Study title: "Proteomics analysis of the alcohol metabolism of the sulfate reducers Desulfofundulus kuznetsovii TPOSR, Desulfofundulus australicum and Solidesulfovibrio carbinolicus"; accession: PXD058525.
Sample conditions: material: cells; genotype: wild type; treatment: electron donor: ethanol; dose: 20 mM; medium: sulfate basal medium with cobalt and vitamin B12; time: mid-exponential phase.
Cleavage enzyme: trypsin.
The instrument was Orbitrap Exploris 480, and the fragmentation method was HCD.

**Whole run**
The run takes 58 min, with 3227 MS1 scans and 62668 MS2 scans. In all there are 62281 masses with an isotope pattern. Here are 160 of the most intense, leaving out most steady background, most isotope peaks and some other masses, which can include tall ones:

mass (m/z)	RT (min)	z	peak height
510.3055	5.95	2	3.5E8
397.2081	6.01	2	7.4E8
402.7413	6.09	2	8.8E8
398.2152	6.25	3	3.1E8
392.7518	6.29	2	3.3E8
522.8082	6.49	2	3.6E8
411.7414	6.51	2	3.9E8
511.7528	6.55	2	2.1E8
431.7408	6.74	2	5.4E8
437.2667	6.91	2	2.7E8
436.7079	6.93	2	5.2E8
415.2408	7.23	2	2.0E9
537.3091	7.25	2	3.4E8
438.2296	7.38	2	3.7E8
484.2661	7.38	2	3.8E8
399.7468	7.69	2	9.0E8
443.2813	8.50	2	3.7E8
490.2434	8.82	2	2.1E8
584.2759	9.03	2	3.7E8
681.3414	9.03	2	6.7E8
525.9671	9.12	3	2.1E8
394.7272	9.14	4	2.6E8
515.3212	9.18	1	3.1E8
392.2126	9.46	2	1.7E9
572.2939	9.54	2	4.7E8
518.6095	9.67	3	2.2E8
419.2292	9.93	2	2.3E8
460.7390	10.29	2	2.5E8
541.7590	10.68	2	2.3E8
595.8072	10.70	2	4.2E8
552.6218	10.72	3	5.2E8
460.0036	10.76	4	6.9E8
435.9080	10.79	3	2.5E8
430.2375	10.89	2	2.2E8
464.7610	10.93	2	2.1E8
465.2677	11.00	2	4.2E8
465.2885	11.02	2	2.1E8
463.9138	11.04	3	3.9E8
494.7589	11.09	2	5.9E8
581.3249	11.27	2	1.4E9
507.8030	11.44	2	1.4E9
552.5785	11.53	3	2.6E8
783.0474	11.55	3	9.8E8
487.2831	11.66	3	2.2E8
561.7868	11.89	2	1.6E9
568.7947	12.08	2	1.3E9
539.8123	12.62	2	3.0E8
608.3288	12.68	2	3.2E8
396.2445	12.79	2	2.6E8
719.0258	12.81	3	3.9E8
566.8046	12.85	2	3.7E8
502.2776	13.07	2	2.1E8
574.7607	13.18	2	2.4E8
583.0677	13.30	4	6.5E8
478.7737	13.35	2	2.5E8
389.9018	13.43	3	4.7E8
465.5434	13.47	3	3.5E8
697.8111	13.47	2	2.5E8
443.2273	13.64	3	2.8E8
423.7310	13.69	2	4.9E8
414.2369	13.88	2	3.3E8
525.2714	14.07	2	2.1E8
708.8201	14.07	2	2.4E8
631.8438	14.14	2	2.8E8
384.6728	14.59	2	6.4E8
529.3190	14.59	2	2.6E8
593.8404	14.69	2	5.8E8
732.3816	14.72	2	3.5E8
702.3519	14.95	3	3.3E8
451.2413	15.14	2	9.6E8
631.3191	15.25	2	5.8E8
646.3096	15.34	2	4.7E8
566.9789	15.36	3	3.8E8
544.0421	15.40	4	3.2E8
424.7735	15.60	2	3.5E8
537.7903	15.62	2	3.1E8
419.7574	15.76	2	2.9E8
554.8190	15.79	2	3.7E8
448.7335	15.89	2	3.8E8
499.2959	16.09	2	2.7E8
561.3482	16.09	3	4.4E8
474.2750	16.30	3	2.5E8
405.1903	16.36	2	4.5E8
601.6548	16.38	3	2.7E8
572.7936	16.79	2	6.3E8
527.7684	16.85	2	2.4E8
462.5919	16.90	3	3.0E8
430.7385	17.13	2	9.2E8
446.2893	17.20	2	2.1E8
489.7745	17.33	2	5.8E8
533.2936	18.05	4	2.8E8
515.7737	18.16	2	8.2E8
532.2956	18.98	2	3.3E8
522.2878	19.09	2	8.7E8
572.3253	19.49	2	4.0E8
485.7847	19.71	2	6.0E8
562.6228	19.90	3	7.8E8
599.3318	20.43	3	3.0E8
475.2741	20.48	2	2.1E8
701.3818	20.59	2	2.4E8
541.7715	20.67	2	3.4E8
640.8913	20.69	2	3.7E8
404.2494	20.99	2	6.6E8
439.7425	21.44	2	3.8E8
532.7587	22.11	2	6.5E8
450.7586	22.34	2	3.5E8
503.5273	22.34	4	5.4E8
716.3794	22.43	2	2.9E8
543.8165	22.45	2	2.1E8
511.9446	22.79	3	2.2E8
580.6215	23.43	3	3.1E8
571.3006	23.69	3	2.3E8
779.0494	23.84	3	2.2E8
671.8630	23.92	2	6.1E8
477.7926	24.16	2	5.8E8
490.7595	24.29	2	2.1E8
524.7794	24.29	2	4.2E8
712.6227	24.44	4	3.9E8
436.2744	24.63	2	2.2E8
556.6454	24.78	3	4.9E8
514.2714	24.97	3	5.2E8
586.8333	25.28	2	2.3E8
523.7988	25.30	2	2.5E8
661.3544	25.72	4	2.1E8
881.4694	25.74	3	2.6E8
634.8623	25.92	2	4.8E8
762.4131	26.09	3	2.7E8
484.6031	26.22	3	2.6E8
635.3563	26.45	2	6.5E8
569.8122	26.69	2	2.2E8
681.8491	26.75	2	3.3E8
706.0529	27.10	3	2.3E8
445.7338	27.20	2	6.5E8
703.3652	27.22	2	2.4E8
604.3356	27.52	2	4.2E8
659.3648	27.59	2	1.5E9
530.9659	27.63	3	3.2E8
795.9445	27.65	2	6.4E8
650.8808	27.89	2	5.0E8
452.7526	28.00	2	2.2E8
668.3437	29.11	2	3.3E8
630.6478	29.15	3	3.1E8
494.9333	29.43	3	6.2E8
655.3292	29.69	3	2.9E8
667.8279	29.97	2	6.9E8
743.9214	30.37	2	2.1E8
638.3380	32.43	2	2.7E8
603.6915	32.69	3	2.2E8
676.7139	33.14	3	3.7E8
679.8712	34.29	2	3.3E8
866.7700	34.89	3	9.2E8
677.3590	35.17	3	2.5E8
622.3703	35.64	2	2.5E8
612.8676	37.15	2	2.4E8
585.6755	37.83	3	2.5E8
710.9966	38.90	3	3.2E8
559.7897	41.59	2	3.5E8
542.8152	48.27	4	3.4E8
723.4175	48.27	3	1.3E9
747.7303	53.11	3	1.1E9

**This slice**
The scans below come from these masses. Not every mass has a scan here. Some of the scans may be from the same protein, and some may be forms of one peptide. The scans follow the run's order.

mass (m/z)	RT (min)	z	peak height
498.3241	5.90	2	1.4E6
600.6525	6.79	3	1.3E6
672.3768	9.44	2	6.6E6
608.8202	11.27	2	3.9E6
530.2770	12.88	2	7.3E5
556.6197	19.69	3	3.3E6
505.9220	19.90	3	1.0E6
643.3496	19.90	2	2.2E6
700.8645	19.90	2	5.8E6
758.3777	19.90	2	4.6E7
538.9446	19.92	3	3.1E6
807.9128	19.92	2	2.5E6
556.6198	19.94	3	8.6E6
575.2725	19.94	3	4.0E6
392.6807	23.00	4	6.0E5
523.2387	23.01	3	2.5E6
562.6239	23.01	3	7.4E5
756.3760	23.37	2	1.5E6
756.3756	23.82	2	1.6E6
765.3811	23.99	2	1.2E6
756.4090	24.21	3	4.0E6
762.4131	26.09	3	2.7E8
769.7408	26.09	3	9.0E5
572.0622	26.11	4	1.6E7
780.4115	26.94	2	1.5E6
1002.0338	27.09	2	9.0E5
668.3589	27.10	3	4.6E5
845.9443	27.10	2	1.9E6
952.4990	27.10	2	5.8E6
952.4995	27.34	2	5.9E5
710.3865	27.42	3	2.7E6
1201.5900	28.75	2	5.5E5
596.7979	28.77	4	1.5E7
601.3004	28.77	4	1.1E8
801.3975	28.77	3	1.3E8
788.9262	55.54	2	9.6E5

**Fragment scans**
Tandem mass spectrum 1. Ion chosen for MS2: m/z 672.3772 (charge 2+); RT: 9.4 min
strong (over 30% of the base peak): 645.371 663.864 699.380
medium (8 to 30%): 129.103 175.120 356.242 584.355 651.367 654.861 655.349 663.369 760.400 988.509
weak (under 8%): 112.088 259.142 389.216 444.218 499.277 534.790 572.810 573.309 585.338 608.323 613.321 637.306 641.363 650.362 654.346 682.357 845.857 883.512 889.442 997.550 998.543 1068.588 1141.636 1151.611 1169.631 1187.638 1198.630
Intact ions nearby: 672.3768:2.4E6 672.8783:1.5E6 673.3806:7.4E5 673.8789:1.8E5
Putative IDs:
  KARVEDALNATR | 99%
Fragment annotation: 112.09 is imm R-17, 175.12 is y1, 259.14 is y2-17, 356.24 is b3, 444.22 is y4-17, 499.28 is b9^2+, 572.81 is y10^2+, 573.31 is y10^2+ iso1, 584.36 is b5, 608.32 is y11^2+, 645.37 is y6, 663.37 is parent-18^2+, 663.86 is parent-17^2+, 682.36 is b6-17, 699.38 is b6, 760.40 is y7, 883.51 is b8, 889.44 is y8, 988.51 is y9, 997.55 is b9, 1068.59 is b10, 1141.64 is a11, 1169.63 is b11, 1198.63 is y11-17

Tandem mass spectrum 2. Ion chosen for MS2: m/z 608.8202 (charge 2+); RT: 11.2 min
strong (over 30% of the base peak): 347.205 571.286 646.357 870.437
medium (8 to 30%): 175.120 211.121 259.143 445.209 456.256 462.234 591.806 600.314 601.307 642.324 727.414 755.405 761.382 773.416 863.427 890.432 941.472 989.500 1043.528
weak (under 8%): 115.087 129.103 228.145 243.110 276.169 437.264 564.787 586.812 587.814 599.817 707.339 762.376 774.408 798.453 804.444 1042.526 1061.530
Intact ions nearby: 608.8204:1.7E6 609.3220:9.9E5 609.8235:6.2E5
Relative to scan 1, this peptide measures about 127.11 Da lighter. Recurring here: that scan's y1. Moved by the same mass: scan 1's b9 to 870.44 (b8 here), b10 to 941.47 (b9 here), b11 to 1042.53 (b10 here).
Putative IDs:
  ARVEDALN(deam)ATR | 99%
Fragment annotation: 175.12 is y1, 211.12 is b2-17, 228.15 is b2, 259.14 is y2-17, 276.17 is y2, 347.21 is y3, 445.21 is y4-17, 456.26 is b4, 462.23 is y4, 564.79 is y10-17^2+, 571.29 is b5, 599.82 is parent-18^2+, 600.31 is parent-17^2+, 642.32 is b6, 646.36 is y6, 727.41 is a7, 755.41 is b7, 761.38 is y7, 870.44 is b8, 890.43 is y8, 941.47 is b9, 989.50 is y9, 1042.53 is b10

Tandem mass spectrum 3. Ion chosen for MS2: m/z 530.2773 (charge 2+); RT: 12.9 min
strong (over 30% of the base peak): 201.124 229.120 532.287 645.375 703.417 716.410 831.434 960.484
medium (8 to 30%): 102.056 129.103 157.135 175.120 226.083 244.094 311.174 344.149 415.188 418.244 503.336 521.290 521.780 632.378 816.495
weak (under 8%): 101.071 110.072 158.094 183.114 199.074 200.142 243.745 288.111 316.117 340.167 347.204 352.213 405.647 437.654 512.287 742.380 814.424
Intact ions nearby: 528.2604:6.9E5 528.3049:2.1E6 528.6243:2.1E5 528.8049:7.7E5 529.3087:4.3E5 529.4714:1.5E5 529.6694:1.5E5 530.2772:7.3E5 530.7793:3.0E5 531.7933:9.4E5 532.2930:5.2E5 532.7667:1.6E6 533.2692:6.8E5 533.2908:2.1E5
Putative IDs:
  VEDALNATRA | 99%
Fragment annotation: 102.06 is imm E, 201.12 is a2, 229.12 is b2, 316.12 is EDA internal, 344.15 is b3, 347.20 is y3, 415.19 is b4, 418.24 is y4, 532.29 is y5, 645.38 is y6, 716.41 is y7, 814.42 is y8-17, 831.43 is y8, 960.48 is y9

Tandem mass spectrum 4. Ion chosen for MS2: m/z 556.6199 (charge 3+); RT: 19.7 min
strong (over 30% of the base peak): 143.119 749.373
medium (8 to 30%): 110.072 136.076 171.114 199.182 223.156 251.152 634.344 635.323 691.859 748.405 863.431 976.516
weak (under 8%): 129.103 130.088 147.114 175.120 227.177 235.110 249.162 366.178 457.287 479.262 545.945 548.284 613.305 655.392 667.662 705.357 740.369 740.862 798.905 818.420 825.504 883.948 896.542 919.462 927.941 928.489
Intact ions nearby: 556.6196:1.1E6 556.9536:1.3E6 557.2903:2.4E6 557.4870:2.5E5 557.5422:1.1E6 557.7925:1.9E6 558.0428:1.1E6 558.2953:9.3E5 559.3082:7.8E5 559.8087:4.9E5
Putative IDs:
  AVDDD(-h2o)EQAGIEIVRR | 30%
  AVDDDE(-h2o)QAGIEIVRR | 10%
  something else | 60%
Same sequence; the site is what is uncertain.
Fragment annotation, assuming the first: 143.12 is a2, 171.11 is b2, 175.12 is y1, 457.29 is y8^2+, 634.34 is y11^2+, 655.39 is y5-17, 691.86 is y12^2+, 740.37 is y13-18^2+, 740.86 is y13-17^2+, 749.37 is y13^2+, 798.91 is y14^2+, 825.50 is y7-17, 896.54 is y8-17

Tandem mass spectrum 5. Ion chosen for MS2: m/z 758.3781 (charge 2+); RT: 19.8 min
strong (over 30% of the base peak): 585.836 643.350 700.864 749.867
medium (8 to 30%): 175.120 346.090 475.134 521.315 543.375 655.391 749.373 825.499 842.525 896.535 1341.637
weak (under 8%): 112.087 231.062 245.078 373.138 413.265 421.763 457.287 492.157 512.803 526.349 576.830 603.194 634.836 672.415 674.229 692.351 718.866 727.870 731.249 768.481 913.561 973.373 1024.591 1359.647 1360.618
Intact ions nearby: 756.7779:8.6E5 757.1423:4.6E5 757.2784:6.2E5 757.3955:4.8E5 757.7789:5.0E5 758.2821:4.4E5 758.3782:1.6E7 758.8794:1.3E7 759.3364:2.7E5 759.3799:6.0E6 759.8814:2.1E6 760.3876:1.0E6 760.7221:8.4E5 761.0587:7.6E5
Putative IDs:
  DDDEQAGIEIVRR | 99%
Fragment annotation: 112.09 is imm R-17, 175.12 is y1, 231.06 is b2, 245.08 is DE internal, 346.09 is b3, 373.14 is DEQ internal, 413.27 is y3-17, 421.76 is y7^2+, 457.29 is y8^2+, 475.13 is b4, 512.80 is y9-17^2+, 521.32 is y9^2+, 526.35 is y4-17, 543.38 is y4, 576.83 is y10-18^2+, 585.84 is y10^2+, 603.19 is b5, 634.84 is y11-17^2+, 643.35 is y11^2+, 655.39 is y5-17, 672.42 is y5, 674.23 is b6, 692.35 is y12-17^2+, 700.86 is y12^2+, 731.25 is b7, 749.37 is parent-18^2+, 749.87 is parent-17^2+, 768.48 is y6-17, 825.50 is y7-17, 842.53 is y7, 896.54 is y8-17, 913.56 is y8, 973.37 is b9, 1024.59 is y9-17, 1341.64 is b12

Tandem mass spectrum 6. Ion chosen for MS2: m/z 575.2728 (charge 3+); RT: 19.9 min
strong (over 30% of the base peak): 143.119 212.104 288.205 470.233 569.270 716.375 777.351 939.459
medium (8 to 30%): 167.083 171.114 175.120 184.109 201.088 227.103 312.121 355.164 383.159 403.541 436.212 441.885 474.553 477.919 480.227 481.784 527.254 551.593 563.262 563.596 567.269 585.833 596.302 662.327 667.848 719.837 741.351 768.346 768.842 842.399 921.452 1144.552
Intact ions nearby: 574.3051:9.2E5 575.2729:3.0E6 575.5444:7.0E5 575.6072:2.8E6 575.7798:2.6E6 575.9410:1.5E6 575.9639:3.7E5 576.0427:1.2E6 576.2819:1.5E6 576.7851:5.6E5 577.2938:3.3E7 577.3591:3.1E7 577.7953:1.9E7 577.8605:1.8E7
Putative IDs:
  AVDDDEQAGIEIVRR with a calcium ion in place of two protons (+37.947 Da); the site is not settled | 40%
  something else | 60%
Fragment annotation: 143.12 is a2, 171.11 is b2, 175.12 is y1, 383.16 is b4-18, 480.23 is y12^3+, 551.59 is y14^3+, 569.27 is parent-18^3+, 585.83 is y10^2+, 662.33 is y11^2+, 719.84 is y12^2+, 768.35 is y13-18^2+, 768.84 is y13-17^2+, 777.35 is y13^2+

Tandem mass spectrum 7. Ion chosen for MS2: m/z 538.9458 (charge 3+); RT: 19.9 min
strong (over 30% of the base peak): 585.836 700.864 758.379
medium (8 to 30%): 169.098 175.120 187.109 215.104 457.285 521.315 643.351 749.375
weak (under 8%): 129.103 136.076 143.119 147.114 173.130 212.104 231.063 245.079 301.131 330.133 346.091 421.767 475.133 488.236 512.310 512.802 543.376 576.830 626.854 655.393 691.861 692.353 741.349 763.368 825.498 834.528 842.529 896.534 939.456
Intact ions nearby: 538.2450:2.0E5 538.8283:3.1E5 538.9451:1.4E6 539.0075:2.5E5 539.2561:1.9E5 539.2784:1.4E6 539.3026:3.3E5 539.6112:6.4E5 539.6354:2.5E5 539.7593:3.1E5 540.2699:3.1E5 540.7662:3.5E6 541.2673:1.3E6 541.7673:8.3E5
Compared with scan 5, this peptide measures about 99.07 Da heavier. The two peak together, so the shorter may have broken off the longer in the ion source. Recurring here: scan 5's y4, y7, y7^2+, y8^2+, y9^2+, y10^2+, y11^2+ and y12^2+. Shifted by that mass: that scan's b2 to 330.13 (b3 here).
Putative IDs:
  VDDDEQAGIEIVRR | 99%
Fragment annotation: 175.12 is y1, 187.11 is a2, 215.10 is b2, 231.06 is DD internal, 245.08 is DE internal, 330.13 is b3, 346.09 is DDD internal, 421.77 is y7^2+, 457.29 is y8^2+, 475.13 is DDDE internal, 512.31 is y9-18^2+, 512.80 is y9-17^2+, 521.32 is y9^2+, 543.38 is y4, 576.83 is y10-18^2+, 585.84 is y10^2+, 643.35 is y11^2+, 655.39 is y5-17, 691.86 is y12-18^2+, 692.35 is y12-17^2+, 700.86 is y12^2+, 749.38 is y13-18^2+, 758.38 is y13^2+, 825.50 is y7-17, 842.53 is y7, 896.53 is y8-17

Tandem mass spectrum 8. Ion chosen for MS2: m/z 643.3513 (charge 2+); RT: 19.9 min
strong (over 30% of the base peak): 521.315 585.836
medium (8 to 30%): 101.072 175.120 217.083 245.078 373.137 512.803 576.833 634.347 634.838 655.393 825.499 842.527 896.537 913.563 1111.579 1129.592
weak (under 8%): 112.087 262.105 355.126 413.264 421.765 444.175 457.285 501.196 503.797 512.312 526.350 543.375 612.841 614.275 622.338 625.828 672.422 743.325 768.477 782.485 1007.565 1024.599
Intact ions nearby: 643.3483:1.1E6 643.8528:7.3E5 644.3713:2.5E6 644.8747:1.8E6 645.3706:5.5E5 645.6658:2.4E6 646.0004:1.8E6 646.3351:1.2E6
Relative to scan 5, the neutral mass is about 230.05 Da lighter. The two peak together, so the shorter may have broken off the longer in the ion source. Recurring here: that scan's y4, y5, y7, y7^2+, y8, y8^2+, y9^2+ and y10^2+. Moved by the same mass: scan 5's b4 to 245.08 (b2 here), b5 to 373.14 (b3 here), b6 to 444.18 (b4 here), b7 to 501.20 (b5 here), b9 to 743.33 (b7 here).
Putative IDs:
  DEQAGIEIVRR | 99%
Fragment annotation: 101.07 is imm Q, 112.09 is imm R-17, 175.12 is y1, 217.08 is a2, 245.08 is b2, 355.13 is b3-18, 373.14 is b3, 413.26 is y3-17, 421.77 is y7^2+, 444.18 is b4, 457.29 is y8^2+, 501.20 is b5, 512.31 is y9-18^2+, 512.80 is y9-17^2+, 521.32 is y9^2+, 526.35 is y4-17, 543.38 is y4, 576.83 is y10-18^2+, 585.84 is y10^2+, 634.35 is parent-18^2+, 634.84 is parent-17^2+, 655.39 is y5-17, 672.42 is y5, 743.33 is b7, 768.48 is y6-17, 825.50 is y7-17, 842.53 is y7, 896.54 is y8-17, 913.56 is y8, 1024.60 is y9-17, 1111.58 is b10

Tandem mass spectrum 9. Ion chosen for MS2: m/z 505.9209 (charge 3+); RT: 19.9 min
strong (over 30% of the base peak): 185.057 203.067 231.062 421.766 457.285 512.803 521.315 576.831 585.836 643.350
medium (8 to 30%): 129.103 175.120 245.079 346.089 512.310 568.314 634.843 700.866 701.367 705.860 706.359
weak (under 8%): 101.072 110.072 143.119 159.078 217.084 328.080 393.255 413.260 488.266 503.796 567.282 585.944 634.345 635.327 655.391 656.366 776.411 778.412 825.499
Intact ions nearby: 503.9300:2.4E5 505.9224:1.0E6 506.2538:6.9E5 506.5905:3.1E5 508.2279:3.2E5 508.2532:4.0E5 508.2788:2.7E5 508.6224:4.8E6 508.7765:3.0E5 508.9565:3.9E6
The same neutral mass as scan 5, at another charge and at about the same time. The peaks in common include scan 5's b3, y1, y7^2+, y8^2+, y9^2+, y10^2+, y11^2+ and y12^2+.
Putative IDs:
  DDDEQAGIEIVRR | 99%
Fragment annotation: 101.07 is imm Q, 175.12 is y1, 203.07 is a2, 217.08 is DE-28 internal, 231.06 is b2, 245.08 is DE internal, 328.08 is b3-18, 346.09 is b3, 393.26 is y6^2+, 413.26 is y3-17, 421.77 is y7^2+, 457.29 is y8^2+, 512.31 is y9-18^2+, 512.80 is y9-17^2+, 521.32 is y9^2+, 576.83 is y10-18^2+, 585.84 is y10^2+, 634.35 is y11-18^2+, 634.84 is y11-17^2+, 643.35 is y11^2+, 655.39 is y5-17, 700.87 is y12^2+, 701.37 is y12^2+ iso1, 825.50 is y7-17

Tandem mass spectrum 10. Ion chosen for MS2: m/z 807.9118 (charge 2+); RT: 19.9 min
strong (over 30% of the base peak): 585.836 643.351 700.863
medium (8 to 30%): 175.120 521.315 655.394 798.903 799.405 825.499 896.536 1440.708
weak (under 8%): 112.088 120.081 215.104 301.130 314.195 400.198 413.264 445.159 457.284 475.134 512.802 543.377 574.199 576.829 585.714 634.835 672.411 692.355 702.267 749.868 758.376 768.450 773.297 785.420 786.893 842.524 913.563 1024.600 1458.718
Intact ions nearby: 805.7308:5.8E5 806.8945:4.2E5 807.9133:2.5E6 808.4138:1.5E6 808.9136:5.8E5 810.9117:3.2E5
The same neutral mass as scan 7, at another charge and at about the same time. Shared peaks include that scan's y4, y7, y8^2+, y9^2+, y10^2+, y11^2+, y12^2+ and y13^2+.
Putative IDs:
  VDDDEQAGIEIVRR | 99%
Fragment annotation: 112.09 is imm R-17, 175.12 is y1, 215.10 is b2, 314.20 is y2-17, 413.26 is y3-17, 445.16 is b4, 457.28 is y8^2+, 475.13 is DDDE internal, 512.80 is y9-17^2+, 521.32 is y9^2+, 543.38 is y4, 574.20 is b5, 576.83 is y10-18^2+, 585.84 is y10^2+, 634.84 is y11-17^2+, 643.35 is y11^2+, 655.39 is y5-17, 692.36 is y12-17^2+, 700.86 is y12^2+, 702.27 is b6, 749.87 is y13-17^2+, 758.38 is y13^2+, 773.30 is b7, 798.90 is parent-18^2+, 799.41 is parent-17^2+, 825.50 is y7-17, 842.52 is y7, 896.54 is y8-17, 913.56 is y8, 1024.60 is y9-17, 1440.71 is b13

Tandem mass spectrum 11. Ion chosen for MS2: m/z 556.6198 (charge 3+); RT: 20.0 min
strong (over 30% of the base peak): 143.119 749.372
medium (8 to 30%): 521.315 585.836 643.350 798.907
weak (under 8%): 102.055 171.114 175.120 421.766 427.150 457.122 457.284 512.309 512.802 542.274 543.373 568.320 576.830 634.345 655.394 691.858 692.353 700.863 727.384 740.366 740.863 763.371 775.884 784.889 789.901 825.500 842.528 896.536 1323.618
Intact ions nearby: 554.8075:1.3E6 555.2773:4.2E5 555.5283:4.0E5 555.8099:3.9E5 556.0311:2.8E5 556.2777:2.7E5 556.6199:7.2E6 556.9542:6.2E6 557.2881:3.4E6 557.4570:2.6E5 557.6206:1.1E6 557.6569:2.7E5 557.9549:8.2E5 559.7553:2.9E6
Putative IDs:
  AVDD(-h2o)DEQAGIEIVRR | 35%
  AVD(-h2o)DDEQAGIEIVRR | 35%
  AVDDD(-h2o)EQAGIEIVRR | 15%
  something else | 15%
Same sequence; the site is what is uncertain.
Fragment annotation, assuming the first: 102.06 is imm E, 143.12 is a2, 171.11 is b2, 175.12 is y1, 421.77 is y7^2+, 427.15 is VDD(-h2o)D internal, 457.12 is DD(-h2o)DE internal, 457.28 is y8^2+, 512.31 is y9-18^2+, 512.80 is y9-17^2+, 521.32 is y9^2+, 543.37 is y4, 576.83 is y10-18^2+, 585.84 is y10^2+, 634.35 is y11-18^2+, 643.35 is y11^2+, 655.39 is y5-17, 691.86 is y12^2+, 692.35 is y12^2+ iso1, 740.37 is y13-18^2+, 740.86 is y13-17^2+, 749.37 is y13^2+, 789.90 is y14-18^2+, 798.91 is y14^2+, 825.50 is y7-17, 842.53 is y7, 896.54 is y8-17

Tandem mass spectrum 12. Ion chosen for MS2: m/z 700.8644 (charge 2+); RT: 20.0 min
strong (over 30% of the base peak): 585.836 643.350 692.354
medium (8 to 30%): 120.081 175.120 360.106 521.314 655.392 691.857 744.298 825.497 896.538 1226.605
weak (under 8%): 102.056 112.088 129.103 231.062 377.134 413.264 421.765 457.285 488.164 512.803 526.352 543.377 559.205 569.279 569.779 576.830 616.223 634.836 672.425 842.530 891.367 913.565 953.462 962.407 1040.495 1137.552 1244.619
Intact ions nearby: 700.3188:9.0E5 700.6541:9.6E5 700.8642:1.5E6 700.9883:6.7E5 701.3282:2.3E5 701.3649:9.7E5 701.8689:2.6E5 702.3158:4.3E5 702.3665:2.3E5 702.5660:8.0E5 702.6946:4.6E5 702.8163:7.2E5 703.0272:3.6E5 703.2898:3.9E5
Relative to scan 8, the neutral mass is about 115.03 Da heavier. The two peak together, so the shorter may have broken off the longer in the ion source. Shared peaks include that scan's y4, y5, y7, y7^2+, y8, y8^2+, y9^2+ and y10^2+. Moved by the same mass: that scan's b2 to 360.11 (b3 here), b3 to 488.16 (b4 here), b4 to 559.21 (b5 here), b5 to 616.22 (b6 here), b10 to 1226.61 (b11 here).
Putative IDs:
  DDEQAGIEIVRR | 99%
Fragment annotation: 102.06 is imm E, 112.09 is imm R-17, 175.12 is y1, 231.06 is b2, 360.11 is b3, 413.26 is y3-17, 421.77 is y7^2+, 457.29 is y8^2+, 488.16 is b4, 512.80 is y9-17^2+, 521.31 is y9^2+, 526.35 is y4-17, 543.38 is y4, 559.21 is b5, 576.83 is y10-18^2+, 585.84 is y10^2+, 616.22 is b6, 634.84 is y11-17^2+, 643.35 is y11^2+, 655.39 is y5-17, 672.43 is y5, 691.86 is parent-18^2+, 692.35 is parent-17^2+, 825.50 is y7-17, 842.53 is y7, 896.54 is y8-17, 913.57 is y8, 1226.61 is b11

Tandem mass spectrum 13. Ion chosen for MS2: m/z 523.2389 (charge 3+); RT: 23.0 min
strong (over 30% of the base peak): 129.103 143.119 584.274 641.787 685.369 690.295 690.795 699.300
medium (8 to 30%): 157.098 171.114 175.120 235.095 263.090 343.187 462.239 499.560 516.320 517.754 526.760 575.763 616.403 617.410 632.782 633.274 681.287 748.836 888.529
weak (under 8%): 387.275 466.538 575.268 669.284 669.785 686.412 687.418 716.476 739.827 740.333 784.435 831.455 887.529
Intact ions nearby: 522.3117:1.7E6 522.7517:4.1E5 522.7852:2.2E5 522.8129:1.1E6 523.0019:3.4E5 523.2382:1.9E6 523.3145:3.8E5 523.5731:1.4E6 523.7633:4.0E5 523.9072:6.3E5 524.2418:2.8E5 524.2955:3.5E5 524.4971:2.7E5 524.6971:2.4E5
Putative IDs:
  AVDDDEQAGIEIVR and a calcium ion in place of two protons (+37.947 Da), position not fixed by the fragments | 90%
Fragment annotation: 143.12 is a2, 171.11 is b2, 175.12 is y1, 387.28 is y3, 466.54 is y12^3+, 499.56 is y13^3+, 516.32 is y4, 517.75 is y9-18^2+, 526.76 is y9^2+, 575.27 is y10-18^2+, 575.76 is y10-17^2+, 584.27 is y10^2+, 632.78 is y11-18^2+, 633.27 is y11-17^2+, 641.79 is y11^2+, 690.30 is y12-18^2+, 690.80 is y12-17^2+, 699.30 is y12^2+, 739.83 is y13-18^2+, 740.33 is y13-18^2+ iso1, 748.84 is y13^2+

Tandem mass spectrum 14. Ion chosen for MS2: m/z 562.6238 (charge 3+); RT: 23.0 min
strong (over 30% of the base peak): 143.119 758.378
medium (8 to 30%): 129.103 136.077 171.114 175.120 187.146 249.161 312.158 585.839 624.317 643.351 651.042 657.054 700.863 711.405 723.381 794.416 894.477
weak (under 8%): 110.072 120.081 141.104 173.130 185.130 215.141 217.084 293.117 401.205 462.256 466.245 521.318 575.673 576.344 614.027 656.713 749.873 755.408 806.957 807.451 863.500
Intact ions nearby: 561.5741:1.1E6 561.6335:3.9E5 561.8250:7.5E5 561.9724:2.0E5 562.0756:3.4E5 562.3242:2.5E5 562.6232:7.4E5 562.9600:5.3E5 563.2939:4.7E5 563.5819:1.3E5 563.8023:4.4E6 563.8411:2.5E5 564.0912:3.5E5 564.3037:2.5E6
Compared with scan 7, the neutral mass is about 71.03 Da heavier. Recurring here: scan 7's y1, y9^2+, y10^2+, y11^2+, y12^2+ and y13^2+.
Putative IDs:
  AVDDDEQAGIEIVRR | 90%
Fragment annotation: 143.12 is a2, 171.11 is b2, 175.12 is y1, 521.32 is y9^2+, 585.84 is y10^2+, 643.35 is y11^2+, 700.86 is y12^2+, 749.87 is y13-17^2+, 758.38 is y13^2+

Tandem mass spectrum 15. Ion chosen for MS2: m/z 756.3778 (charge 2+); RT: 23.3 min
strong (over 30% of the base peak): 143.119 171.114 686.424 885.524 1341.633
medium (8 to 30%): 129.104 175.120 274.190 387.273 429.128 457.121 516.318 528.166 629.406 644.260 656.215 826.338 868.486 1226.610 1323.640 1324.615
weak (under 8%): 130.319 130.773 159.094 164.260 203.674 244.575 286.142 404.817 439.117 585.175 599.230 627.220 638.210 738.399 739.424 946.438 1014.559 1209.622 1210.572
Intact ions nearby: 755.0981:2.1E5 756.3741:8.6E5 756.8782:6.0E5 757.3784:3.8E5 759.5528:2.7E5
Putative IDs:
  AVDD(-h2o)DEQAGIEIVR | 45%
  AVDDD(-h2o)EQAGIEIVR | 45%
Same sequence; the site is what is uncertain.
Fragment annotation, assuming the first: 143.12 is a2, 171.11 is b2, 175.12 is y1, 274.19 is y2, 286.14 is b3, 387.27 is y3, 457.12 is DD(-h2o)DE internal, 516.32 is y4, 599.23 is a6, 627.22 is b6, 629.41 is y5, 686.42 is y6, 826.34 is b8, 868.49 is y8-17, 885.52 is y8, 1014.56 is y9, 1226.61 is y11, 1323.64 is y12-18, 1324.62 is y12-17, 1341.63 is y12

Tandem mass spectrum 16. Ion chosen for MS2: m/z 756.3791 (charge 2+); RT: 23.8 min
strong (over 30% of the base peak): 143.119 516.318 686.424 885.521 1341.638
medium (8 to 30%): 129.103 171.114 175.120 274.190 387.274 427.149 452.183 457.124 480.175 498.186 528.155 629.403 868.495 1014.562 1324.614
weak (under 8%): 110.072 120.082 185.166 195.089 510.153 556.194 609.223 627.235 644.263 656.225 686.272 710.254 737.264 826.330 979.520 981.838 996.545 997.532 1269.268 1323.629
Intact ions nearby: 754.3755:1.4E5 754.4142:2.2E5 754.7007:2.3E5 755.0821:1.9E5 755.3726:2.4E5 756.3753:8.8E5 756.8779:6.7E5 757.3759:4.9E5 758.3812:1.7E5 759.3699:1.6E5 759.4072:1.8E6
Putative IDs:
  AVD(-h2o)DDEQAGIEIVR | 30%
  AVDD(-h2o)DEQAGIEIVR | 30%
  AVDDD(-h2o)EQAGIEIVR | 30%
Same sequence; the site is what is uncertain.
Fragment annotation, assuming the first: 143.12 is a2, 171.11 is b2, 175.12 is y1, 274.19 is y2, 387.27 is y3, 427.15 is VD(-h2o)DD internal, 457.12 is D(-h2o)DDE internal, 480.18 is b5-18, 498.19 is b5, 516.32 is y4, 609.22 is b6-18, 627.24 is b6, 629.40 is y5, 686.42 is y6, 826.33 is b8, 868.50 is y8-17, 885.52 is y8, 996.55 is y9-18, 997.53 is y9-17, 1014.56 is y9, 1323.63 is y12-18, 1324.61 is y12-17, 1341.64 is y12

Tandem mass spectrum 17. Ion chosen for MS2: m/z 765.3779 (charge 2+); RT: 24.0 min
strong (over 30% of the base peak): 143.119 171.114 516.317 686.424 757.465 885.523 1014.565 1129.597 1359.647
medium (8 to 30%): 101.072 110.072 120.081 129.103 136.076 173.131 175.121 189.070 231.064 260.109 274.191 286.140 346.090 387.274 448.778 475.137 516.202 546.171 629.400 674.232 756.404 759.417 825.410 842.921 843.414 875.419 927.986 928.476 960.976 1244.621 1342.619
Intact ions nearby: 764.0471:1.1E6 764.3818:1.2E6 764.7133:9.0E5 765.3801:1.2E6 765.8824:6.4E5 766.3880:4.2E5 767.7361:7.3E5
Against scan 13, the neutral mass is about 37.95 Da lighter. Shared peaks include scan 13's b2, y1, y3 and y4.
Putative IDs:
  AVDDDEQAGIEIVR | 99%
Fragment annotation: 101.07 is imm Q, 143.12 is a2, 171.11 is b2, 175.12 is y1, 231.06 is DD internal, 274.19 is y2, 286.14 is b3, 346.09 is DDD internal, 387.27 is y3, 475.14 is DDDE internal, 516.20 is b5, 516.32 is y4, 629.40 is y5, 686.42 is y6, 757.47 is y7, 885.52 is y8, 1014.57 is y9, 1129.60 is y10, 1244.62 is y11, 1342.62 is y12-17, 1359.65 is y12

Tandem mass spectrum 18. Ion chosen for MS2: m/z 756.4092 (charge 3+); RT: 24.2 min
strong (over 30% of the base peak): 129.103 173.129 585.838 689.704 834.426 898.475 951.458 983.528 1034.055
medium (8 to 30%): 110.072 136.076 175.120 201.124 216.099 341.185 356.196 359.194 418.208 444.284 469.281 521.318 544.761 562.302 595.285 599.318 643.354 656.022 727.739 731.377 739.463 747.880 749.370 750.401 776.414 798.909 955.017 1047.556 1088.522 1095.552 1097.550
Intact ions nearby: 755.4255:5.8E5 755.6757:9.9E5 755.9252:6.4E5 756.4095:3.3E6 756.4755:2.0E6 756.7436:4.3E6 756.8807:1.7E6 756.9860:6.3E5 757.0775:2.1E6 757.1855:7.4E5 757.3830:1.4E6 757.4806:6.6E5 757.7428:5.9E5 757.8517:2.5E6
Putative IDs:
  SLTGIKAVD(-h2o)DDEQAGIEIVRR | 45%
  SLTGIKAVDD(-h2o)DEQAGIEIVRR | 45%
  something else | 10%
Same sequence; the site is what is uncertain.
Fragment annotation, assuming the first: 173.13 is a2, 175.12 is y1, 201.12 is b2, 341.19 is b4-18, 359.19 is b4, 521.32 is y9^2+, 585.84 is y10^2+, 643.35 is y11^2+, 656.02 is y18^3+, 689.70 is y19^3+, 749.37 is y13^2+, 750.40 is parent-18^3+, 798.91 is y14^2+, 834.43 is y15^2+, 898.48 is y16^2+, 955.02 is y17^2+, 983.53 is y18^2+, 1034.06 is y19^2+, 1097.55 is b11

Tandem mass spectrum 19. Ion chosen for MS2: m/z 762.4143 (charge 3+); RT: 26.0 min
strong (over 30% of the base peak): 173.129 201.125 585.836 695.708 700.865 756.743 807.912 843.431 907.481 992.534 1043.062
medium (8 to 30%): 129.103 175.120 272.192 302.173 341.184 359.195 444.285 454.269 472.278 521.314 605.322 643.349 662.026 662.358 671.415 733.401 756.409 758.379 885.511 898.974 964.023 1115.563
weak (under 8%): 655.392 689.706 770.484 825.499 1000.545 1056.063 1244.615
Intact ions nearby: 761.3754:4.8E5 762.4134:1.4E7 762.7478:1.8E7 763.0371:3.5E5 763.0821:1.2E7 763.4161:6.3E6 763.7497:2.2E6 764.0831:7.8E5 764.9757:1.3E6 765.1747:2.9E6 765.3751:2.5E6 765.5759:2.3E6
Against scan 14, the neutral mass is about 599.37 Da heavier. Shared peaks include that scan's y1, y9^2+, y10^2+, y11^2+, y12^2+ and y13^2+. Moved by the same mass: scan 14's b2 to 770.48 (b8 here).
Putative IDs:
  SLTGIKAVDDDEQAGIEIVRR | 99%
Fragment annotation: 173.13 is a2, 175.12 is y1, 201.13 is b2, 272.19 is y4^2+, 302.17 is b3, 341.18 is b4-18, 359.20 is b4, 444.29 is a5, 454.27 is b5-18, 472.28 is b5, 521.31 is y9^2+, 585.84 is y10^2+, 643.35 is y11^2+, 655.39 is y5-17, 662.03 is y18^3+, 662.36 is y18^3+ iso1, 671.42 is b7, 695.71 is y19^3+, 700.87 is y12^2+, 733.40 is y20^3+, 756.41 is parent-18^3+, 756.74 is parent-17^3+, 758.38 is y13^2+, 770.48 is b8, 807.91 is y14^2+, 825.50 is y7-17, 843.43 is y15^2+, 885.51 is b9, 898.97 is y16-17^2+, 907.48 is y16^2+, 964.02 is y17^2+, 992.53 is y18^2+, 1000.55 is b10, 1043.06 is y19^2+, 1056.06 is b20^2+, 1115.56 is b11, 1244.62 is b12

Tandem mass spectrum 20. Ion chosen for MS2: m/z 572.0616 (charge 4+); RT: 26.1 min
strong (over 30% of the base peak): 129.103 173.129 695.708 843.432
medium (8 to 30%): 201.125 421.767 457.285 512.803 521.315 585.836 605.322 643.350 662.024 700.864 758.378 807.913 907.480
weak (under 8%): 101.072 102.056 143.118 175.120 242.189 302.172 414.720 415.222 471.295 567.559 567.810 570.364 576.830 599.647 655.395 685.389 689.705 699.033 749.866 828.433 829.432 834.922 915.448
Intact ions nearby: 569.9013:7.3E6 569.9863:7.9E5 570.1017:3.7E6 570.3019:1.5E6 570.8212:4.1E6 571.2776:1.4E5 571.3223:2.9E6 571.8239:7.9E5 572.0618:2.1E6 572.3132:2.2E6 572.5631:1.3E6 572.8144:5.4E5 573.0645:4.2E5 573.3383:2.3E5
The same neutral mass as scan 19, in a different charge state and at about the same time. Recurring here: scan 19's y11^2+, y12^2+, y13^2+, y14^2+, y15^2+, y16^2+, y18^3+ and y19^3+.
Putative IDs:
  SLTGIKAVDDDEQAGIEIVRR | 99%
Fragment annotation: 101.07 is imm Q, 102.06 is imm E, 173.13 is a2, 175.12 is y1, 201.13 is b2, 242.19 is IK internal, 302.17 is b3, 421.77 is y7^2+, 457.29 is y8^2+, 512.80 is y9-17^2+, 521.32 is y9^2+, 567.56 is parent-18^4+, 567.81 is parent-17^4+, 576.83 is y10-18^2+, 585.84 is y10^2+, 605.32 is y16^3+, 643.35 is y11^2+, 655.40 is y5-17, 662.02 is y18^3+, 695.71 is y19^3+, 700.86 is y12^2+, 749.87 is y13-17^2+, 758.38 is y13^2+, 807.91 is y14^2+, 834.92 is y15-17^2+, 843.43 is y15^2+, 907.48 is y16^2+

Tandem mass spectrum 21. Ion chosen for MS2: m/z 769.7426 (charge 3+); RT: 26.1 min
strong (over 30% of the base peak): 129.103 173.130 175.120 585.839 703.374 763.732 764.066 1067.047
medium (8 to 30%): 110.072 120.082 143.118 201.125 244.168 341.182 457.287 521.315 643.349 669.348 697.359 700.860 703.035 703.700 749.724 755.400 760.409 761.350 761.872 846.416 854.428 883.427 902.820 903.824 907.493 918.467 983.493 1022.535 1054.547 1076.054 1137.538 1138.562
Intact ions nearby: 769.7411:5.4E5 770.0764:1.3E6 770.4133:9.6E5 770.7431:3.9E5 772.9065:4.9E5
Putative IDs:
  SLTGIKAVDDDEQAGIEIVRR with a sodium ion in place of a proton (+21.982 Da); the site is not settled | 40%
  something else | 60%
Fragment annotation: 173.13 is a2, 175.12 is y1, 201.13 is b2, 341.18 is b4-18, 457.29 is y8^2+, 521.32 is y9^2+, 585.84 is y10^2+, 643.35 is y11^2+, 669.35 is y18^3+, 700.86 is y12^2+, 703.04 is y19^3+, 763.73 is parent-18^3+, 764.07 is parent-17^3+, 854.43 is y15^2+, 907.49 is b9, 918.47 is y16^2+, 1022.54 is b10, 1067.05 is b20^2+, 1137.54 is b11

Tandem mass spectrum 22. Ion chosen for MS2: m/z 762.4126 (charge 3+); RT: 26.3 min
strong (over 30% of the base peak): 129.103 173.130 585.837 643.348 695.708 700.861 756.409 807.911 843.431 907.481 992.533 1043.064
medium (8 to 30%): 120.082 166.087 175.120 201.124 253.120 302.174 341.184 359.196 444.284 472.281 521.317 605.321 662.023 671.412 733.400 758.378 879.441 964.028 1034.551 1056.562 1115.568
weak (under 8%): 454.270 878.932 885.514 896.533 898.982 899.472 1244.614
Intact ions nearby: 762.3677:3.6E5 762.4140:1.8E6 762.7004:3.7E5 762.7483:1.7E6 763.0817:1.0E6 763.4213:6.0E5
Same neutral mass as scan 20, in a different charge state and at about the same time. The peaks in common include that scan's y11^2+, y12^2+, y13^2+, y14^2+, y15^2+, y16^2+, y18^3+ and y19^3+.
Putative IDs:
  SLTGIKAVDDDEQAGIEIVRR | 99%
Fragment annotation: 173.13 is a2, 175.12 is y1, 201.12 is b2, 302.17 is b3, 341.18 is b4-18, 359.20 is b4, 444.28 is a5, 454.27 is b5-18, 472.28 is b5, 521.32 is y9^2+, 585.84 is y10^2+, 643.35 is y11^2+, 662.02 is y18^3+, 671.41 is b7, 695.71 is y19^3+, 700.86 is y12^2+, 733.40 is y20^3+, 756.41 is parent-18^3+, 758.38 is y13^2+, 807.91 is y14^2+, 843.43 is y15^2+, 885.51 is b9, 896.53 is y8-17, 898.98 is y16-17^2+, 907.48 is y16^2+, 964.03 is y17^2+, 992.53 is y18^2+, 1034.55 is y19-17^2+, 1043.06 is y19^2+, 1115.57 is b11, 1244.61 is b12

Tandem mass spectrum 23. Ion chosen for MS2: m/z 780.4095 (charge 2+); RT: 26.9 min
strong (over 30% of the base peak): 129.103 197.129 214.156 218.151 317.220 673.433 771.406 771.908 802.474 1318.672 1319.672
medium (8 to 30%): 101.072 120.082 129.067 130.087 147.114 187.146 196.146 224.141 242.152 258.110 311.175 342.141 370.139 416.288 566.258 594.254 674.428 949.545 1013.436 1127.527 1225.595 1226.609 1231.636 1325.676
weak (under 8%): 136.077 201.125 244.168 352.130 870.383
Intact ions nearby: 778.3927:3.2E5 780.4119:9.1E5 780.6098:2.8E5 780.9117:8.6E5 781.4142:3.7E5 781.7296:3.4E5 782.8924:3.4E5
Putative IDs:
  (pyro)-QISGNAGFEGSIVVAK | 90%
Fragment annotation: 101.07 is imm Q, 120.08 is imm F, 129.07 is AG internal, 129.10 is y1-18, 130.09 is y1-17, 147.11 is y1, 197.13 is a2, 201.13 is y2-17, 218.15 is y2, 317.22 is y3, 416.29 is y4, 594.25 is b7-17, 673.43 is y7, 771.41 is parent-18^2+, 771.91 is parent-17^2+, 802.47 is y8, 949.55 is y9, 1013.44 is b11-18, 1225.60 is b13-18, 1226.61 is b13-18 iso1, 1231.64 is y13-17, 1318.67 is y14-17, 1319.67 is y14-17 iso1

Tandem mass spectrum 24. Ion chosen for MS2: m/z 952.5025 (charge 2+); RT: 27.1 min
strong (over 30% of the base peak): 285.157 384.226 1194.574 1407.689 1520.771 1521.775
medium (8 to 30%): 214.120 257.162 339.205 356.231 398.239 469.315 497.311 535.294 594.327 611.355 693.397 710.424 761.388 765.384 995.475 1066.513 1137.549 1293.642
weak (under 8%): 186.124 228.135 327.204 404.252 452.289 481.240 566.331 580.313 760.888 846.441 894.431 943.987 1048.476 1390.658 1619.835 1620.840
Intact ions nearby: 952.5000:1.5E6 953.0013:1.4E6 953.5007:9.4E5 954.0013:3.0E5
Putative IDs:
  GGVAVINVGAATETEMKEK | 99%
Fragment annotation: 186.12 is a3, 214.12 is b3, 228.14 is IN internal, 257.16 is a4, 285.16 is b4, 327.20 is VIN internal, 356.23 is a5, 384.23 is b5, 398.24 is AVIN internal, 404.25 is y3, 469.32 is a6, 497.31 is b6, 535.29 is y4, 594.33 is b7-17, 611.36 is b7, 693.40 is b8-17, 710.42 is b8, 760.89 is y14^2+, 761.39 is y14^2+ iso1, 765.38 is y6, 894.43 is y7, 943.99 is parent-17^2+, 995.48 is y8, 1066.51 is y9, 1137.55 is y10, 1194.57 is y11, 1293.64 is y12, 1390.66 is y13-17, 1407.69 is y13, 1520.77 is y14, 1521.78 is y14 iso1, 1619.84 is y15, 1620.84 is y15 iso1

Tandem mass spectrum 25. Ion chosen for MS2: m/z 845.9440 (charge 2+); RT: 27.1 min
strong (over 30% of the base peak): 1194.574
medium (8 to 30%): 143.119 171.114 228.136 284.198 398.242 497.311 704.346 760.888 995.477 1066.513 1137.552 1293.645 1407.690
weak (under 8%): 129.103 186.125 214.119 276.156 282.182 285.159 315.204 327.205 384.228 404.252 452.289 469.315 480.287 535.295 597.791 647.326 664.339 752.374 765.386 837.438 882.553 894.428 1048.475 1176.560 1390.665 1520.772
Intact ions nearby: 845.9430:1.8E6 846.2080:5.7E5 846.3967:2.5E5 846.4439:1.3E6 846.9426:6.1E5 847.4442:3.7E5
Compared with scan 24, the neutral mass is about 213.12 Da lighter. The two peak together, so the shorter may have broken off the longer in the ion source. The peaks in common include scan 24's y8, y9, y10, y11, y12, y13, y14 and y14^2+. Moved by the same mass: scan 24's b5 to 171.11 (b2 here), b6 to 284.20 (b3 here), b7 to 398.24 (b4 here), b8 to 497.31 (b5 here).
Putative IDs:
  AVINVGAATETEMKEK | 99%
Fragment annotation: 129.10 is y1-18, 143.12 is a2, 171.11 is b2, 186.13 is NV-28 internal, 214.12 is NV internal, 228.14 is IN internal, 276.16 is y2, 284.20 is b3, 327.21 is VIN internal, 384.23 is INVG internal, 398.24 is b4, 404.25 is y3, 469.32 is a5, 480.29 is b5-17, 497.31 is b5, 535.30 is y4, 597.79 is y11^2+, 647.33 is y12^2+, 664.34 is y5, 704.35 is y13^2+, 752.37 is y14-17^2+, 760.89 is y14^2+, 765.39 is y6, 894.43 is y7, 995.48 is y8, 1066.51 is y9, 1137.55 is y10, 1176.56 is y11-18, 1194.57 is y11, 1293.65 is y12, 1390.67 is y13-17, 1407.69 is y13, 1520.77 is y14

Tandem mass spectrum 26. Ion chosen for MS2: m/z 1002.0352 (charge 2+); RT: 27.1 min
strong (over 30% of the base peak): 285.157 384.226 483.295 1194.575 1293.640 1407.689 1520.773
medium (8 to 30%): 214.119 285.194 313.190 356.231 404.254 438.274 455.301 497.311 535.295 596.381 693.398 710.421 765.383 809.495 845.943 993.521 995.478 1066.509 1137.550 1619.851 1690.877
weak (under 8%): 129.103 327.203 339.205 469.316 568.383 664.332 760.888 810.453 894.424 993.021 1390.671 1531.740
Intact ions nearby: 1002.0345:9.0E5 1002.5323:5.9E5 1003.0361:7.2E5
Relative to scan 24, the neutral mass is about 99.07 Da heavier. The two peak together, so the shorter may have broken off the longer in the ion source. Shared peaks include that scan's y9, y10, y11, y12, y13, y14, y14^2+ and y15. Moved by the same mass: that scan's b3 to 313.19 (b4 here), b4 to 384.23 (b5 here), b5 to 483.30 (b6 here), b6 to 596.38 (b7 here), b7 to 710.42 (b8 here).
Putative IDs:
  VGGVAVINVGAATETEMKEK | 99%
Fragment annotation: 129.10 is a2, 214.12 is b3, 285.16 is GGVA internal, 285.19 is a4, 313.19 is b4, 327.20 is VIN internal, 356.23 is a5, 384.23 is b5, 404.25 is y3, 455.30 is a6, 483.30 is b6, 535.30 is y4, 568.38 is a7, 596.38 is b7, 664.33 is y5, 693.40 is b8-17, 710.42 is b8, 760.89 is y14^2+, 765.38 is y6, 809.50 is b9, 845.94 is y16^2+, 894.42 is y7, 993.02 is parent-18^2+, 993.52 is parent-17^2+, 995.48 is y8, 1066.51 is y9, 1137.55 is y10, 1194.58 is y11, 1293.64 is y12, 1390.67 is y13-17, 1407.69 is y13, 1520.77 is y14, 1619.85 is y15, 1690.88 is y16

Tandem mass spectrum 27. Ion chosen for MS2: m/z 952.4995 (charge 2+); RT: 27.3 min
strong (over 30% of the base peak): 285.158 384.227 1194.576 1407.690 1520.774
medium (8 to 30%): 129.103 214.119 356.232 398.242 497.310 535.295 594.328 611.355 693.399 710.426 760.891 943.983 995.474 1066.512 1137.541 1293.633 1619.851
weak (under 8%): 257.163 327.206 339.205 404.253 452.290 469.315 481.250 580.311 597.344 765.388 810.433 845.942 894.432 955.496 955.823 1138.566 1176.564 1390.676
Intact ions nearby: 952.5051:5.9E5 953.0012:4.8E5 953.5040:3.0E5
The same precursor as scan 24 and at about the same time. Recurring here: that scan's y9, y10, y11, y12, y13, y14, y14^2+ and y15.
Putative IDs:
  GGVAVINVGAATETEMKEK | 99%
Fragment annotation: 129.10 is y1-18, 214.12 is b3, 257.16 is a4, 285.16 is b4, 327.21 is VIN internal, 356.23 is a5, 384.23 is b5, 398.24 is AVIN internal, 404.25 is y3, 469.32 is a6, 497.31 is b6, 535.30 is y4, 594.33 is b7-17, 611.36 is b7, 693.40 is b8-17, 710.43 is b8, 760.89 is y14^2+, 765.39 is y6, 810.43 is y15^2+, 845.94 is y16^2+, 894.43 is y7, 943.98 is parent-17^2+, 995.47 is y8, 1066.51 is y9, 1137.54 is y10, 1176.56 is y11-18, 1194.58 is y11, 1293.63 is y12, 1390.68 is y13-17, 1407.69 is y13, 1520.77 is y14, 1619.85 is y15

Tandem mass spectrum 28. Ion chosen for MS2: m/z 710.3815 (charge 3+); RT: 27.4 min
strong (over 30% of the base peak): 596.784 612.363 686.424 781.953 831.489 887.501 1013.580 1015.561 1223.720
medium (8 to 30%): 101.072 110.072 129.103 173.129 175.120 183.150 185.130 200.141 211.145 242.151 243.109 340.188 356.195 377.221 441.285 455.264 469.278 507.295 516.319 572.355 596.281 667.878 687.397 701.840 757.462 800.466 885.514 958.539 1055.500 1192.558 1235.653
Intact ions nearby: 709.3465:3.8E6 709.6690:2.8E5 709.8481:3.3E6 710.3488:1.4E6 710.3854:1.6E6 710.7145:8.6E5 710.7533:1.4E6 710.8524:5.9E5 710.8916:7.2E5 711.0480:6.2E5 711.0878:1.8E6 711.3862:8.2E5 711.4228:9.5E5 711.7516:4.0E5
Against scan 17, this peptide measures about 599.38 Da heavier. Shared peaks include scan 17's y1, y4, y6 and y7. Shifted by that mass: that scan's b3 to 885.51 (b9 here).
Putative IDs:
  SLTGIKAVDDDEQAGIEIVR | 90%
Fragment annotation: 101.07 is imm Q, 173.13 is a2, 175.12 is y1, 516.32 is y4, 686.42 is y6, 757.46 is y7, 885.51 is b9
Probably mixed in: LGGQIVPLEPLPELEKNKR, charge 3, m/z 710.75; its peaks: 356.20 is b4, 469.28 is b5, 1013.58 is y8, 1223.72 is y10

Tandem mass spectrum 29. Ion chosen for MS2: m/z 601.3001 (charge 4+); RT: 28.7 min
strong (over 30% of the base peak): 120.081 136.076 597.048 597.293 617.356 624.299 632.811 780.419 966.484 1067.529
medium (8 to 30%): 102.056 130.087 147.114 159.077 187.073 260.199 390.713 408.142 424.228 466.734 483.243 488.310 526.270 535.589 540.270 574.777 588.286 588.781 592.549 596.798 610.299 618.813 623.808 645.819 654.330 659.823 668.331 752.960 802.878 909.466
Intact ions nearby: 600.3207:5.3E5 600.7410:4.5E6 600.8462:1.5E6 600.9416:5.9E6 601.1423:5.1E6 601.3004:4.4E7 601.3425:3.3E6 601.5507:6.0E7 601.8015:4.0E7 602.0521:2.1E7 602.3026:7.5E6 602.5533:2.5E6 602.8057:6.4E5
Putative IDs:
  VRDGKDGFGFNAATGEYEDLIK | 99%
Fragment annotation: 102.06 is imm E, 120.08 is imm F, 130.09 is y1-17, 136.08 is imm Y, 147.11 is y1, 159.08 is TG internal, 187.07 is GE internal, 260.20 is y2, 390.71 is y6^2+, 408.14 is YED internal, 466.73 is b9^2+, 488.31 is y4, 540.27 is b10^2+, 588.29 is b11-18^2+, 588.78 is b11-17^2+, 596.80 is parent-18^4+, 597.05 is parent-17^4+, 597.29 is b11^2+, 617.36 is y5, 623.81 is b12-18^2+, 624.30 is b12-17^2+, 632.81 is b12^2+, 654.33 is b6-17, 659.82 is b13-17^2+, 668.33 is b13^2+, 780.42 is y6, 802.88 is b16-18^2+, 909.47 is y7, 966.48 is y8, 1067.53 is y9

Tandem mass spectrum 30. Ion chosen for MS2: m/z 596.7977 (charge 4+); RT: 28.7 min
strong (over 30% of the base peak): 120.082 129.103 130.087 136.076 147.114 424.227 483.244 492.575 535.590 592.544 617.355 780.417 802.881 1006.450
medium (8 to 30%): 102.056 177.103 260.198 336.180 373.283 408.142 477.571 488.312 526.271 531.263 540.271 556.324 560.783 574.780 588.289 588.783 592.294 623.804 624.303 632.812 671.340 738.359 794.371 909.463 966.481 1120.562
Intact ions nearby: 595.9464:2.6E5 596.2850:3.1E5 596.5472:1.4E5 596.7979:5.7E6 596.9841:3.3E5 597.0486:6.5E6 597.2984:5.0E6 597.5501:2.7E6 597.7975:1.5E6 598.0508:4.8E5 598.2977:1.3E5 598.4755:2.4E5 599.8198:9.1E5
Relative to scan 29, this peptide measures about 18.01 Da lighter. Shared peaks include scan 29's b12^2+, y1, y2, y4, y5, y6, y7 and y8.
Putative IDs:
  VRDGKDGFGFNAAT(-h2o)GEYEDLIK | 65%
  VRDGKD(-h2o)GFGFNAATGEYEDLIK | 10%
  something else | 25%
Same sequence; the site is what is uncertain.
Fragment annotation, assuming the first: 102.06 is imm E, 120.08 is imm F, 129.10 is y1-18, 130.09 is y1-17, 136.08 is imm Y, 147.11 is y1, 177.10 is b3-18^2+, 260.20 is y2, 336.18 is b6^2+, 373.28 is y3, 408.14 is YED internal, 488.31 is y4, 492.58 is b15^3+, 531.26 is b10-18^2+, 535.59 is b16^3+, 540.27 is b10^2+, 556.32 is b5, 560.78 is y10^2+, 588.29 is b11-18^2+, 588.78 is b11-17^2+, 592.29 is parent-18^4+, 592.54 is parent-17^4+, 617.36 is y5, 623.80 is b12-18^2+, 624.30 is b12-17^2+, 632.81 is b12^2+, 738.36 is b15^2+, 780.42 is y6, 794.37 is b16-17^2+, 802.88 is b16^2+, 909.46 is y7, 966.48 is y8, 1006.45 is b19^2+, 1120.56 is y10

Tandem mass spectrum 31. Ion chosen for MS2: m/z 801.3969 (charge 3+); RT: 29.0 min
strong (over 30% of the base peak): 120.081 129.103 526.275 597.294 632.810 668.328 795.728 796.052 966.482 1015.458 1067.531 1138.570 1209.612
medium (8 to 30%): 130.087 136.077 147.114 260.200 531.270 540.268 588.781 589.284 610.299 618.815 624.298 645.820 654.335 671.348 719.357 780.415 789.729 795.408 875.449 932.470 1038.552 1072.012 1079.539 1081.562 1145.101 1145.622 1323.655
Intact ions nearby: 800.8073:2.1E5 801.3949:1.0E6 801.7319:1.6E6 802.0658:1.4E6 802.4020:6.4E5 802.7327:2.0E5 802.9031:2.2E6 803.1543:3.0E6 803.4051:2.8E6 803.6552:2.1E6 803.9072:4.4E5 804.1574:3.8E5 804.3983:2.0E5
Same neutral mass as scan 29, in a different charge state and at about the same time. The peaks in common include scan 29's b11^2+, b12^2+, b13^2+, y1, y2, y6, y8 and y9.
Putative IDs:
  VRDGKDGFGFNAATGEYEDLIK | 99%
Fragment annotation: 120.08 is imm F, 129.10 is y1-18, 130.09 is y1-17, 136.08 is imm Y, 147.11 is y1, 260.20 is y2, 531.27 is b10-18^2+, 540.27 is b10^2+, 588.78 is b11-17^2+, 589.28 is b11-17^2+ iso1, 597.29 is b11^2+, 624.30 is b12-17^2+, 632.81 is b12^2+, 654.34 is b6-17, 668.33 is b13^2+, 671.35 is b6, 780.42 is y6, 795.41 is parent-18^3+, 795.73 is parent-17^3+, 875.45 is b8, 932.47 is b9, 966.48 is y8, 1015.46 is b19^2+, 1067.53 is y9, 1072.01 is b20^2+, 1079.54 is b10, 1138.57 is y10, 1209.61 is y11, 1323.66 is y12

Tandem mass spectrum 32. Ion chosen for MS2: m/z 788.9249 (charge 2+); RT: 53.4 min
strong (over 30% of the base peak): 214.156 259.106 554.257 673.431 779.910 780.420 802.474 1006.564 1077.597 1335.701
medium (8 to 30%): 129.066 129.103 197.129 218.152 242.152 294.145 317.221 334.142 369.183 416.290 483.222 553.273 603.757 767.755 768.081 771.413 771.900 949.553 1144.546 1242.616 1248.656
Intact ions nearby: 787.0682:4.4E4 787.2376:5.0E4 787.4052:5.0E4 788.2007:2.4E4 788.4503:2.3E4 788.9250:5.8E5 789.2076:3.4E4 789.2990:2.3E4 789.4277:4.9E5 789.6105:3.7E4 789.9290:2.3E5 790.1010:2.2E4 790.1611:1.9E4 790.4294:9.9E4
Against scan 23, this peptide measures about 17.03 Da heavier. Shared peaks include that scan's y2, y3, y4, y7 and y8.
Putative IDs:
  QISGNAGFEGSIVVAK | 99%
Fragment annotation: 129.07 is AG internal, 129.10 is y1-18, 214.16 is a2, 218.15 is y2, 242.15 is b2, 259.11 is SGN internal, 317.22 is y3, 334.14 is GFE internal, 369.18 is b4-17, 416.29 is y4, 483.22 is b5-17, 553.27 is b6-18, 554.26 is b6-17, 673.43 is y7, 780.42 is parent-17^2+, 802.47 is y8, 1006.56 is y10, 1077.60 is y11, 1144.55 is b12-17, 1242.62 is b13-18, 1335.70 is y14

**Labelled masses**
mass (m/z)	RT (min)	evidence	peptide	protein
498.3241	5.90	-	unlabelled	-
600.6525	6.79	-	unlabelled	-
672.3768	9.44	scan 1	KARVEDALNATR	groL
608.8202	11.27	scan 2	ARVEDALN(deam)ATR	groL
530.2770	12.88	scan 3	VEDALNATRA	groL
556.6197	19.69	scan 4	AVDDD(-h2o)EQAGIEIVRR (only a guess)	groL, if the peptide is right
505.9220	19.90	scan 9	DDDEQAGIEIVRR	groL
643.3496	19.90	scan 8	DEQAGIEIVRR	groL
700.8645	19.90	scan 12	DDEQAGIEIVRR	groL
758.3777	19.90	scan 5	DDDEQAGIEIVRR	groL
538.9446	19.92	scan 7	VDDDEQAGIEIVRR	groL
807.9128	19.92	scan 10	VDDDEQAGIEIVRR	groL
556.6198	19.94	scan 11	AVDD(-h2o)DEQAGIEIVRR (site uncertain)	groL
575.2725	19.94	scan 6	AVDDDEQAGIEIVRR plus a calcium ion in place of two protons (+37.947 Da), site not determined (only a guess)	groL, if the peptide is right
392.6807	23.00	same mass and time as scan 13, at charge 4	AVDDDEQAGIEIVR, carrying a calcium ion in place of two protons (+37.947 Da) at an undetermined site	groL
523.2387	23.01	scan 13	AVDDDEQAGIEIVR with a calcium ion in place of two protons (+37.947 Da); the site is not settled	groL
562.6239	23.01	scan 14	AVDDDEQAGIEIVRR	groL
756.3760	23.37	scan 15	AVDD(-h2o)DEQAGIEIVR (site uncertain)	groL
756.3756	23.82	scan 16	AVD(-h2o)DDEQAGIEIVR (site uncertain)	groL
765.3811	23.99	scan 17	AVDDDEQAGIEIVR	groL
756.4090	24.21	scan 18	SLTGIKAVD(-h2o)DDEQAGIEIVRR (site uncertain)	groL
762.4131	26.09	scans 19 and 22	SLTGIKAVDDDEQAGIEIVRR	groL
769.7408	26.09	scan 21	SLTGIKAVDDDEQAGIEIVRR and a sodium ion in place of a proton (+21.982 Da), position not fixed by the fragments (only a guess)	groL, if the peptide is right
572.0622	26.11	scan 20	SLTGIKAVDDDEQAGIEIVRR	groL
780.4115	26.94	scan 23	(pyro)-QISGNAGFEGSIVVAK	groL
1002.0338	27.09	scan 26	VGGVAVINVGAATETEMKEK	groL
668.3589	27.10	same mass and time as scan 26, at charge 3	VGGVAVINVGAATETEMKEK	groL
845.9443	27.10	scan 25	AVINVGAATETEMKEK	groL
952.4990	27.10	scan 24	GGVAVINVGAATETEMKEK	groL
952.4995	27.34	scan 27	GGVAVINVGAATETEMKEK	groL
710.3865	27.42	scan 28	SLTGIKAVDDDEQAGIEIVR	groL
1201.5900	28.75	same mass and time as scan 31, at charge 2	VRDGKDGFGFNAATGEYEDLIK	groL
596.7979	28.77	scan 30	VRDGKDGFGFNAAT(-h2o)GEYEDLIK (uncertain)	groL, if the peptide is right
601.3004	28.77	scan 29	VRDGKDGFGFNAATGEYEDLIK	groL
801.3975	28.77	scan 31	VRDGKDGFGFNAATGEYEDLIK	groL
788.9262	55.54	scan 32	QISGNAGFEGSIVVAK	groL

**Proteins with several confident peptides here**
- Scans 1, 2, 3, 5, 7, 8, 9, 10, 11, 12, 13, 14, 15, 16, 17, 18, 19, 20, 22, 23, 24, 25, 26, 27, 28, 29, 31 and 32: 16 peptides of Chaperonin GroEL (groL, A0A4V0YRB5, Solidesulfovibrio carbinolicus). These scans cover residues 373-405, 425-445 and 453-490 of its 546 residues. Scans 4, 6, 21 and 30 may belong here too.